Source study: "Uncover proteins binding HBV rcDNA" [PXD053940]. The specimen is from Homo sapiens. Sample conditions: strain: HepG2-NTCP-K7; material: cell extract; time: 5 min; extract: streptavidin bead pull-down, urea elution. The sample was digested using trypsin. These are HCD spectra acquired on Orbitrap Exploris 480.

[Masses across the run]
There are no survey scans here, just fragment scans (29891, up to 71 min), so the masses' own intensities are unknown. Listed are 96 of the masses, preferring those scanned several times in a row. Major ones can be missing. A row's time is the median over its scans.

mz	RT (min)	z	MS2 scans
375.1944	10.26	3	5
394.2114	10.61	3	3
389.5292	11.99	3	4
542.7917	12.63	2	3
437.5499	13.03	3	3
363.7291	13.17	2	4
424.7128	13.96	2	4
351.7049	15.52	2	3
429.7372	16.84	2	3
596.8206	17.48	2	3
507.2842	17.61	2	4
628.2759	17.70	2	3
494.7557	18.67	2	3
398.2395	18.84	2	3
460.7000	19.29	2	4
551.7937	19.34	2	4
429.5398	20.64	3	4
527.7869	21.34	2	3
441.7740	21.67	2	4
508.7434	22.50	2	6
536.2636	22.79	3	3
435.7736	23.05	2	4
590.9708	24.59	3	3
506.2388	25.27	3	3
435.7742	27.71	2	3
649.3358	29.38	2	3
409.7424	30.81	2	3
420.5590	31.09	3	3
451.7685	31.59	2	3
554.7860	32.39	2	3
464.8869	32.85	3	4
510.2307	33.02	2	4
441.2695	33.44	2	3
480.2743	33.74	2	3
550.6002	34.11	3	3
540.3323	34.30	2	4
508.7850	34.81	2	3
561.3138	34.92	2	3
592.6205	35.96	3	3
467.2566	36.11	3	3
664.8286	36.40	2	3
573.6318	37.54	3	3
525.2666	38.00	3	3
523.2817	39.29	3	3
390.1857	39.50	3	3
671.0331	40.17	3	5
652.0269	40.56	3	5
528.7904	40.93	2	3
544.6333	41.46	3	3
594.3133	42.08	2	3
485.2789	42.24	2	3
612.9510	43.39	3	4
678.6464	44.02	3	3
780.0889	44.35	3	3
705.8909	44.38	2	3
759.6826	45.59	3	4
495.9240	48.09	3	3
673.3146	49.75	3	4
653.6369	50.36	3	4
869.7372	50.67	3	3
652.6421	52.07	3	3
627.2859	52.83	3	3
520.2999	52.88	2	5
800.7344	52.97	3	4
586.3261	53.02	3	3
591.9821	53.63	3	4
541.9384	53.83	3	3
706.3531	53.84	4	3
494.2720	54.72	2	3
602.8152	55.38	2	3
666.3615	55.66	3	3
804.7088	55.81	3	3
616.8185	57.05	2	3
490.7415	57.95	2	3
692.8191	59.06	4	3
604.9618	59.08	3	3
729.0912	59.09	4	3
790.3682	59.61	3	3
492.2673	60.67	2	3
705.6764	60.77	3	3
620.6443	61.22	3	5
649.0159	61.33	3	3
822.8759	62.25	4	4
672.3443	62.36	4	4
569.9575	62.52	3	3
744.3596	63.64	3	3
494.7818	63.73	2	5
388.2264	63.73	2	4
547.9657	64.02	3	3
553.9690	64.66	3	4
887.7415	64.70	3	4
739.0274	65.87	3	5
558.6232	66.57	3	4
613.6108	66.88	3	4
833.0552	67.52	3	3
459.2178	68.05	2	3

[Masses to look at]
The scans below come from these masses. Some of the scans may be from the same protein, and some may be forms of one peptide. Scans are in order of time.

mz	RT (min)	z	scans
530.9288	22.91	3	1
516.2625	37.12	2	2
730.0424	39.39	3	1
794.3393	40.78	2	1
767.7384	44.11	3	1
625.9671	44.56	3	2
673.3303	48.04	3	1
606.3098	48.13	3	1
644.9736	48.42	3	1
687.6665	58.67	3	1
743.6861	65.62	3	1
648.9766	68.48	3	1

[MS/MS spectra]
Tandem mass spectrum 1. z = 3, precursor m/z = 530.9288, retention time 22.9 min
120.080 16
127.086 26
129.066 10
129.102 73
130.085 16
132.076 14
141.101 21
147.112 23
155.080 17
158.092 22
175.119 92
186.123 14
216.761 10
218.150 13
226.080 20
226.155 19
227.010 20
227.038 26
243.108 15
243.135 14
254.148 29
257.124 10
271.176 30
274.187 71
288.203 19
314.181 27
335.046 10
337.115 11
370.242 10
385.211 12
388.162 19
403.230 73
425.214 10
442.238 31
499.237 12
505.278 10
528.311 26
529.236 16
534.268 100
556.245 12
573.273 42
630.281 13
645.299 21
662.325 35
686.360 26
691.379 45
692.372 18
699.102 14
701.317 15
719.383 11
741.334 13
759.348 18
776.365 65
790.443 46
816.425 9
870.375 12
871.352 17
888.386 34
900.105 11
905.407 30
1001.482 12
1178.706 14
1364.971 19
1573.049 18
Ions assigned: y1 = 175.119, y2 = 274.187, y3 = 403.230, y4 = 534.268, y5 = 662.325, y6 = 776.365, y7 = 905.407, b1 = 186.123, b2 = 314.181, b3 = 442.238, b4 = 573.273, b5 = 686.360, y1-NH3 = 158.092, y3-H2O = 385.211, y5-NH3 = 645.299, y6-NH3 = 759.348, y7-NH3 = 888.386, b3-NH3 = 425.214, b4-NH3 = 556.245, int. NQ = 243.108, int. LE = 243.135, int. QQ = 257.124, int. QQM = 388.162
Top hit: (cam)-KQQMLENQMEVR
Probability: 0.90

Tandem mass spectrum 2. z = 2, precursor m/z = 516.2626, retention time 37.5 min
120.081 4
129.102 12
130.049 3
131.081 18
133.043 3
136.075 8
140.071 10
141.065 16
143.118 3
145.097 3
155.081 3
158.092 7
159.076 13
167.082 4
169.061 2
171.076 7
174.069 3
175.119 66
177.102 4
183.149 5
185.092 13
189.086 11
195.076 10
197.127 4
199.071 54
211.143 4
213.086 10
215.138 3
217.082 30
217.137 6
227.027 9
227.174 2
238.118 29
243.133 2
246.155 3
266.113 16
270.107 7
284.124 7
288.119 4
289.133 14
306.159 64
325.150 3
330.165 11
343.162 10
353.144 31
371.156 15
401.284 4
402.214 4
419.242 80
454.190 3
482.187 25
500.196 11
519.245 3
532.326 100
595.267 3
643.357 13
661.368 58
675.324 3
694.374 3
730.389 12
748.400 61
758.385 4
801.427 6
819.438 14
Ions assigned: y1 = 175.119, y2 = 306.159, y3 = 419.242, y4 = 532.326, y5 = 661.368, y6 = 748.400, y7 = 819.438, b2 = 213.086, b3 = 284.124, b4 = 371.156, b5 = 500.196, y1-NH3 = 158.092, y2-NH3 = 289.133, y3-NH3 = 402.214, y5-H2O = 643.357, y6-H2O = 730.389, y7-H2O = 801.427, b2-H2O = 195.076, b3-H2O = 266.113, b4-H2O = 353.144, b5-H2O = 482.187, b6-H2O = 595.267, a2 = 185.092, a4 = 343.162, int. AS-CO = 131.081, int. AS-H2O = 141.065, int. T(-h2o)A = 155.081, int. AS = 159.076, int. SE-CO = 189.086, int. SE-H2O = 199.071, int. EL-CO = 215.138, int. SE = 217.082, int. LL = 227.174, int. EL = 243.133, int. ASE-H2O = 270.107, int. ASE = 288.119, int. SEL = 330.165
Top hit: ET(-h2o)ASELLMR
Probability: 0.70
Other possibilities: E(-h2o)TASELLMR 0.20
Too few site-determining ions to place the modification firmly.

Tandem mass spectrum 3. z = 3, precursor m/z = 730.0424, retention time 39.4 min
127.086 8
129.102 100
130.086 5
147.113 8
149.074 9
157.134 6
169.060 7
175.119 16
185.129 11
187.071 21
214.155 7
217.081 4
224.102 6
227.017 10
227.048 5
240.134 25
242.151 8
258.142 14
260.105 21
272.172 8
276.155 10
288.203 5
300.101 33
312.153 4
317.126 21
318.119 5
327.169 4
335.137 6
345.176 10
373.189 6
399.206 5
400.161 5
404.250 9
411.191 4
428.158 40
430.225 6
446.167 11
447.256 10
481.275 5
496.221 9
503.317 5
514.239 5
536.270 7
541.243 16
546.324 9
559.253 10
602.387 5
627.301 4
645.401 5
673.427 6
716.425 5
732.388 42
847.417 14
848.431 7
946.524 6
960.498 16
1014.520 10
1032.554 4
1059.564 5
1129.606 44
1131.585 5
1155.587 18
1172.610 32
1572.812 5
Ions assigned: y1 = 147.113, y2 = 276.155, y3 = 404.250, y4 = 503.317, y5 = 602.387, y6 = 673.427, y9 = 1032.554, y10 = 1129.606, b2 = 187.071, b4 = 446.167, b5 = 559.253, y1-H2O = 129.102, y1-NH3 = 130.086, y2-H2O = 258.142, b2-H2O = 169.060, b3-H2O = 300.101, b4-H2O = 428.158, b5-H2O = 541.243, int. GMQ = 317.126, int. MQL = 373.189, int. PETEAV = 627.301
Top hit: EGMQLISEK(carb)PETEAVVKEK
Probability: 0.45
Other possibilities: EGMQLISEKPETEAVVK(carb)EK 0.25
Too few site-determining ions to place the modification firmly.

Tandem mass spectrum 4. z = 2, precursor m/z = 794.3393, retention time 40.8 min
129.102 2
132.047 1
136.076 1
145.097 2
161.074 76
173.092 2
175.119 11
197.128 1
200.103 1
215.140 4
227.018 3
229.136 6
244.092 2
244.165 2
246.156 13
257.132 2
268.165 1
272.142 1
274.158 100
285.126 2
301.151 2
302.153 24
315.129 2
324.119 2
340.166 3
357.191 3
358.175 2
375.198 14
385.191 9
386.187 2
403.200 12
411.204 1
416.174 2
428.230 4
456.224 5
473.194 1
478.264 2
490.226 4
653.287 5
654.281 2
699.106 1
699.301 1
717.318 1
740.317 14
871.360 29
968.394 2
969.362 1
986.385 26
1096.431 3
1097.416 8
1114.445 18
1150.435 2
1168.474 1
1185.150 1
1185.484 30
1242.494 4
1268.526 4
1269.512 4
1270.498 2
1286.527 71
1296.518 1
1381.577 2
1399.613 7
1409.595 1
Ions assigned: y1 = 175.119, y2 = 246.156, y3 = 375.198, y4 = 490.226, y5 = 653.287, y6 = 740.317, y7 = 871.360, y8 = 986.385, y9 = 1114.445, y10 = 1185.484, y11 = 1286.527, y12 = 1399.613, b2 = 302.153, b3 = 403.200, b6 = 717.318, y3-H2O = 357.191, y3-NH3 = 358.175, y4-NH3 = 473.194, y8-NH3 = 969.362, y9-H2O = 1096.431, y9-NH3 = 1097.416, y11-H2O = 1268.526, y11-NH3 = 1269.512, b3-H2O = 385.191, b4-H2O = 456.224, a1 = 161.074, a2 = 274.158, int. TA-CO = 145.097, int. TA = 173.092, int. LT-H2O = 197.128, int. AQ = 200.103, int. LT = 215.140, int. QD = 244.092, int. TAQ = 301.151, int. AQD = 315.129, int. TAQD = 416.174, imm(Y) = 136.076
Top hit: (cam)-MLTAQDMSYDEAR
Probability: 0.85

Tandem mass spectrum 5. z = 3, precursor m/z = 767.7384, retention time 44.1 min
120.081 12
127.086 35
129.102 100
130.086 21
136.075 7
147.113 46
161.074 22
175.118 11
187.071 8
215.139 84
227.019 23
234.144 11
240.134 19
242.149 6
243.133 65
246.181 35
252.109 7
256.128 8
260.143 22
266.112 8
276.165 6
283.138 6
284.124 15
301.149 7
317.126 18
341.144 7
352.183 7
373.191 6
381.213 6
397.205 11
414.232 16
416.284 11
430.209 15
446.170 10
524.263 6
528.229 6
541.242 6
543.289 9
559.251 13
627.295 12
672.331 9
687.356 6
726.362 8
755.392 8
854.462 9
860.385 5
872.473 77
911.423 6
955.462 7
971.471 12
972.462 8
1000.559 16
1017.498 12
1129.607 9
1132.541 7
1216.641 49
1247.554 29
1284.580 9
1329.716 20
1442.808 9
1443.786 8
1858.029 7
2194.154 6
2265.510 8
Ions assigned: y1 = 147.113, y2 = 246.181, y4 = 416.284, y8 = 872.473, y9 = 1000.559, y10 = 1129.607, y11 = 1216.641, y12 = 1329.716, y13 = 1442.808, b2 = 243.133, b3 = 414.232, b7++ = 430.209, b9++ = 543.289, y1-H2O = 129.102, y1-NH3 = 130.086, y8-H2O = 854.462, b3-NH3 = 397.205, b8-NH3 = 955.462, b13-NH3++ = 755.392, a2 = 215.139, int. EG = 187.071, int. QL = 242.149, int. EK(carb)-H2O = 283.138, int. EK(carb) = 301.149, int. GMQ = 317.126, int. MQL = 373.191, int. EGMQ = 446.170, int. PETEA = 528.229, int. PETEAV = 627.295
Top hit: IEK(carb)EGMQLISEKPETEAVVK
Probability: 0.85
Other possibilities: (carb)-IEKEGMQLISEKPETEAVVK 0.05
Too few site-determining ions to place the modification firmly.

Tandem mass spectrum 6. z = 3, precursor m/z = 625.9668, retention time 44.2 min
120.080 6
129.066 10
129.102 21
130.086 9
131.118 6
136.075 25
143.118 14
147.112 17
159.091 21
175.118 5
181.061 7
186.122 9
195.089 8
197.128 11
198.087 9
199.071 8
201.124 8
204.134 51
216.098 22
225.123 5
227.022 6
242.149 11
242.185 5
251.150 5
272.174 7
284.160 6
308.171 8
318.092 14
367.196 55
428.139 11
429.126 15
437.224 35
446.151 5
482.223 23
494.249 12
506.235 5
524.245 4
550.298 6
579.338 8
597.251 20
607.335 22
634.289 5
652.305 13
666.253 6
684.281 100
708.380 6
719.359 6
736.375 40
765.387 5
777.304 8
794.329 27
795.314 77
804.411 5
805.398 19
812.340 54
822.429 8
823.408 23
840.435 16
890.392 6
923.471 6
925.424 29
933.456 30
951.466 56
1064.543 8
Ions assigned: y1 = 147.112, y2 = 204.134, y3 = 367.196, y4 = 482.223, y5 = 597.251, y6 = 684.281, y7 = 812.340, y8 = 925.424, b3 = 437.224, b4 = 494.249, b5 = 607.335, b6 = 736.375, b7 = 823.408, b8 = 951.466, b9 = 1064.543, y1-H2O = 129.102, y1-NH3 = 130.086, y2-H2O = 186.122, y7-H2O = 794.329, y7-NH3 = 795.314, b7-H2O = 805.398, b8-H2O = 933.456, a2 = 272.174, a5 = 579.338, a6 = 708.380, a8 = 923.471, int. HG = 195.089, int. SQ-H2O = 198.087, int. SQ = 216.098, int. QI = 242.149, int. LH = 251.150, int. LHG = 308.171, int. SDD = 318.092, int. QSDD = 446.151, imm(Y) = 136.075, imm(W) = 159.091
Top hit: WLHGLESQIQSDDYGK
Probability: 0.99

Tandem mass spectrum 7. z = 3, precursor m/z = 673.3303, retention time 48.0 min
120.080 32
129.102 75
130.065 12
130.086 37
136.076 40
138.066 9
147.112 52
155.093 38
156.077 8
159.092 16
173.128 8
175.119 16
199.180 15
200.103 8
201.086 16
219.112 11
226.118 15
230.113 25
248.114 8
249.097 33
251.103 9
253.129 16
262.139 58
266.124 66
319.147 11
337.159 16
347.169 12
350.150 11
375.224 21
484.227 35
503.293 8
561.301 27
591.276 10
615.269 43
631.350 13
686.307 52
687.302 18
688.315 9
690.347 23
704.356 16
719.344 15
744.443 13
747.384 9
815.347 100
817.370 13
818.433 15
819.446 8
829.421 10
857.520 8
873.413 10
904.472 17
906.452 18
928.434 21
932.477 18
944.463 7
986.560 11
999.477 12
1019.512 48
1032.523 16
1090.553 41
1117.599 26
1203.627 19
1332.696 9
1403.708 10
Ions assigned: y1 = 147.112, y2 = 262.139, y3 = 375.224, y4 = 561.301, y5 = 690.347, y6 = 818.433, y7 = 932.477, y8 = 1019.512, y9 = 1090.553, y10 = 1203.627, y11 = 1332.696, y12 = 1403.708, b2 = 266.124, b3 = 337.159, b4 = 484.227, b5 = 615.269, b6 = 686.307, b7 = 815.347, b8 = 928.434, b9 = 999.477, y1-H2O = 129.102, y1-NH3 = 130.086, b2-H2O = 248.114, b2-NH3 = 249.097, b3-H2O = 319.147, int. QA = 200.103, int. AE = 201.086, int. AF = 219.112, int. QAF = 347.169, int. AFM = 350.150, imm(F) = 120.080, imm(W) = 159.092
Top hit: HQAFMAELASNKEWLDK
Probability: 0.99

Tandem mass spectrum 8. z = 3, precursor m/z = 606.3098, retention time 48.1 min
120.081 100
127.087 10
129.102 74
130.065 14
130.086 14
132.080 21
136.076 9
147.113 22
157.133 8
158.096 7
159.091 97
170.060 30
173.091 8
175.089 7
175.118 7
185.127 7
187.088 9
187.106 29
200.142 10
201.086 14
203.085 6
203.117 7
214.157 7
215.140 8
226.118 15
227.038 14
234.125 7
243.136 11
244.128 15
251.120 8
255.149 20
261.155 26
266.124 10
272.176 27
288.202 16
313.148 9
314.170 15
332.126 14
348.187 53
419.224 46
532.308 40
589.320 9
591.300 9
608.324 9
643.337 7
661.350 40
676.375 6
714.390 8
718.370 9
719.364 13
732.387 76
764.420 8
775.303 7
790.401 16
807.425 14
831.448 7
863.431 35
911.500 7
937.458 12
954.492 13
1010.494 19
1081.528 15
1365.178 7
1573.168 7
Ions assigned: y1 = 147.113, y2 = 261.155, y3 = 348.187, y4 = 419.224, y5 = 532.308, y6 = 661.350, y7 = 732.387, y8 = 863.431, y9 = 1010.494, y10 = 1081.528, b4 = 608.324, b6 = 807.425, b7 = 954.492, y1-H2O = 129.102, y1-NH3 = 130.086, y2-NH3 = 244.128, y6-H2O = 643.337, b4-NH3 = 591.300, b5-H2O = 718.370, b5-NH3 = 719.364, b6-NH3 = 790.401, b7-NH3 = 937.458, a2 = 272.176, int. LA-CO = 157.133, int. AE-CO = 173.091, int. MA-CO = 175.089, int. LA = 185.127, int. AE = 201.086, int. MA = 203.085, int. EL-CO = 215.140, int. EL = 243.136, int. HQ = 266.124, int. AEL = 314.170, int. MAE = 332.126, imm(F) = 120.081, imm(W) = 159.091
Top hit: WLK(carb)HQAFMAELASNK
Probability: 0.90

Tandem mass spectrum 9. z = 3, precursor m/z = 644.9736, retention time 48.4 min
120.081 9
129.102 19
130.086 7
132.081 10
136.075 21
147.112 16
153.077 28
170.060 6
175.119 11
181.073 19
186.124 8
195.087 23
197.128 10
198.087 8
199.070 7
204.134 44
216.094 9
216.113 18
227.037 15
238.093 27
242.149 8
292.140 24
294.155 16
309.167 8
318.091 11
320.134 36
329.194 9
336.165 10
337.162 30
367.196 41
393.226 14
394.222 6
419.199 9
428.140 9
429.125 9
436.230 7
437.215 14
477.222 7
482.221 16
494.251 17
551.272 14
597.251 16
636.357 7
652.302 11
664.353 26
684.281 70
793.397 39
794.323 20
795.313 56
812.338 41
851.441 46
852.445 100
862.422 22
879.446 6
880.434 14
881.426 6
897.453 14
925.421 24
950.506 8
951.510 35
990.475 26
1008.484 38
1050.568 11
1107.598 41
Ions assigned: y1 = 147.112, y2 = 204.134, y3 = 367.196, y4 = 482.221, y5 = 597.251, y6 = 684.281, y7 = 812.338, y8 = 925.421, b3 = 494.251, b4 = 551.272, b5 = 664.353, b6 = 793.397, b7 = 880.434, b8 = 1008.484, y1-H2O = 129.102, y1-NH3 = 130.086, y2-H2O = 186.124, y7-H2O = 794.323, y7-NH3 = 795.313, b7-H2O = 862.422, b8-H2O = 990.475, a1 = 216.113, a2 = 329.194, a5 = 636.357, int. HG = 195.087, int. QI = 242.149, int. SDD = 318.091, int. HGLE = 437.215, imm(Y) = 136.075
Top hit: (cam)-WLHGLESQIQSDDYGK
Probability: 0.40
Other possibilities: WLH(cam)GLESQIQSDDYGK 0.30
Too few site-determining ions to place the modification firmly.

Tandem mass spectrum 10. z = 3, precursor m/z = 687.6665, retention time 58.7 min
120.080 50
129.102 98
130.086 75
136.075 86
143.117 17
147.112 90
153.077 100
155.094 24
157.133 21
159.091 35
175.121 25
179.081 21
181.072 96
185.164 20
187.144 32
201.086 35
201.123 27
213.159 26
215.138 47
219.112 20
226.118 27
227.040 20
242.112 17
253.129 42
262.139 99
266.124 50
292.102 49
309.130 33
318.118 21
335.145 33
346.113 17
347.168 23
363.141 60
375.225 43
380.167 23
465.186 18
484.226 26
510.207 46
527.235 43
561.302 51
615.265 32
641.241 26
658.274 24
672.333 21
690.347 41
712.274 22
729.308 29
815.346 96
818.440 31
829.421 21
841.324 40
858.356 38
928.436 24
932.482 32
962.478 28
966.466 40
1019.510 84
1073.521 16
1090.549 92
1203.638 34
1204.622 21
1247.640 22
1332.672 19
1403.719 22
Against scan 7, the neutral mass is about 43.01 Da heavier. Recurring here: scan 7's y5, y6, y7, y8, y9, y10, y11 and y12. Shifted by that mass: that scan's b2 to 309.130, b3 to 380.167, b4 to 527.235, b5 to 658.274, b6 to 729.308.
Ions assigned: y1 = 147.112, y2 = 262.139, y3 = 375.225, y4 = 561.302, y5 = 690.347, y6 = 818.440, y7 = 932.482, y8 = 1019.510, y9 = 1090.549, y10 = 1203.638, y11 = 1332.672, y12 = 1403.719, b1 = 181.072, b2 = 309.130, b3 = 380.167, b4 = 527.235, b5 = 658.274, b6 = 729.308, b7 = 858.356, y1-H2O = 129.102, y1-NH3 = 130.086, y5-H2O = 672.333, y9-NH3 = 1073.521, b2-NH3 = 292.102, b3-NH3 = 363.141, b4-NH3 = 510.207, b7-NH3 = 841.324, a1 = 153.077, int. AE = 201.086, int. AF = 219.112, int. QAF = 347.168, imm(F) = 120.080, imm(W) = 159.091
Top hit: (carb)-HQAFMAELASNKEWLDK
Probability: 0.90

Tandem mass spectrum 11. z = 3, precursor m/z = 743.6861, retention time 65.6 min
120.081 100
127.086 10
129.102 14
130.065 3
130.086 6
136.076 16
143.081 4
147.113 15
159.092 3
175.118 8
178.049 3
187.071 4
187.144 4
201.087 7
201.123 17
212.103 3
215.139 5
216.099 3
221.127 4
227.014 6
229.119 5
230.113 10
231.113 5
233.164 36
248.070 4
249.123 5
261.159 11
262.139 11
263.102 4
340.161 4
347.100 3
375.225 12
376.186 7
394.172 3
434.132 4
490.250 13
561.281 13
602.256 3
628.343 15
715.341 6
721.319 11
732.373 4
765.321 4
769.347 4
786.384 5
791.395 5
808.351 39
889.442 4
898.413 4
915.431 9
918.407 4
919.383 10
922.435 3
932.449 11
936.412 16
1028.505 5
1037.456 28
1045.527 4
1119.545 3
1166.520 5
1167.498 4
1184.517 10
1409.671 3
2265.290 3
Ions assigned: y1 = 147.113, y2 = 262.139, y3 = 375.225, y4 = 490.250, y5 = 561.281, y6 = 721.319, y7 = 808.351, y8 = 936.412, y9 = 1037.456, y10 = 1184.517, b2 = 261.159, b3 = 376.186, b6 = 732.373, b8 = 932.449, b9 = 1045.527, y1-H2O = 129.102, y1-NH3 = 130.086, y8-H2O = 918.407, y8-NH3 = 919.383, y10-H2O = 1166.520, y10-NH3 = 1167.498, b6-NH3 = 715.341, b7-NH3 = 786.384, b8-NH3 = 915.431, b9-NH3 = 1028.505, a2 = 233.164, int. DA = 187.071, int. AE = 201.087, int. DL-CO = 201.123, int. TQ-H2O = 212.103, int. QS = 216.099, int. FT-CO = 221.127, int. DL = 229.119, int. TQ = 230.113, int. FT-H2O = 231.113, int. SC(cam) = 248.070, int. FT = 249.123, int. FD = 263.102, int. C(cam)AD = 347.100, int. SC(cam)AD = 434.132, imm(F) = 120.081
Top hit: LFDANK(carb)AELFTQSC(cam)ADLDK
Probability: 0.90

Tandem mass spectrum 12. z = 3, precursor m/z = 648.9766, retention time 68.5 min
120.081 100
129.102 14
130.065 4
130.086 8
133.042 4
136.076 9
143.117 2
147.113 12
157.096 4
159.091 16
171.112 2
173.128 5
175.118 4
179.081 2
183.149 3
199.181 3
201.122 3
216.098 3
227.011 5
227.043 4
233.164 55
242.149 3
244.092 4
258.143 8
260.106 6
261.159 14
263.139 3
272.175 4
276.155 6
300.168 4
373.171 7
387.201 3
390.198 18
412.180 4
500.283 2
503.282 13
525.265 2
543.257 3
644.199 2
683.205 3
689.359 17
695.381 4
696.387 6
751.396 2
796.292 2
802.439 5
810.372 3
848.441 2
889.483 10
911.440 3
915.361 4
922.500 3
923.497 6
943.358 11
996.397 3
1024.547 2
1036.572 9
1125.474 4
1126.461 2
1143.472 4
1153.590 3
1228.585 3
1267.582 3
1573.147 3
Ions assigned: y1 = 147.113, y2 = 276.155, y3 = 390.198, y4 = 503.282, y5 = 689.359, y6 = 802.439, y7 = 889.483, y9 = 1153.590, b2 = 261.159, b7 = 943.358, b9 = 1143.472, y1-H2O = 129.102, y1-NH3 = 130.086, y2-H2O = 258.143, y3-NH3 = 373.171, b9-H2O = 1125.474, a2 = 233.164, a7 = 915.361, int. LS-CO = 173.128, int. LS = 201.122, int. QD-CO = 216.098, int. LQ = 242.149, int. QD = 244.092, int. LW-CO = 272.175, int. LW = 300.168, int. SLW = 387.201, int. LSLW = 500.283, int. WINE = 543.257, imm(F) = 120.081, imm(C(cam)) = 133.042, imm(W) = 159.091
Top hit: FLQDC(cam)QELSLWINEK with a sodium ion in place of a proton (+21.982 Da) (unlocalised)
Probability: 0.90

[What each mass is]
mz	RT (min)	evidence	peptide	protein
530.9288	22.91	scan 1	(cam)-KQQMLENQMEVR	SPTBN1
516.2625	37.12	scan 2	ET(-h2o)ASELLMR (site uncertain)	SPTBN1
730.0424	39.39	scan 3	EGMQLISEK(carb)PETEAVVKEK (only a guess)	SPTBN1, if the peptide is right
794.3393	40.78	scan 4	(cam)-MLTAQDMSYDEAR	SPTBN1
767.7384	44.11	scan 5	IEK(carb)EGMQLISEKPETEAVVK (site uncertain)	SPTBN1
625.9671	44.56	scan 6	WLHGLESQIQSDDYGK	SPTBN1
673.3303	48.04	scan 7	HQAFMAELASNKEWLDK	SPTBN1
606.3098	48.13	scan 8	WLK(carb)HQAFMAELASNK	SPTBN1
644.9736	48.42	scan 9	(cam)-WLHGLESQIQSDDYGK (only a guess)	SPTBN1, if the peptide is right
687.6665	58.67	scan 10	(carb)-HQAFMAELASNKEWLDK	SPTBN1
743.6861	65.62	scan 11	LFDANK(carb)AELFTQSC(cam)ADLDK	SPTBN1
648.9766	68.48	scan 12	FLQDC(cam)QELSLWINEK with a sodium ion in place of a proton (+21.982 Da); the site is not settled	SPTBN1

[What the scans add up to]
- Scans 1, 2, 4, 5, 6, 7, 8, 10, 11 and 12: 9 peptides of Spectrin beta chain, non-erythrocytic 1 (SPTBN1, Q01082). These scans cover residues 1262-1270, 1280-1307, 1313-1352, 1376-1410 and 1421-1432 of its 2364 residues. Scans 3 and 9 may belong here too.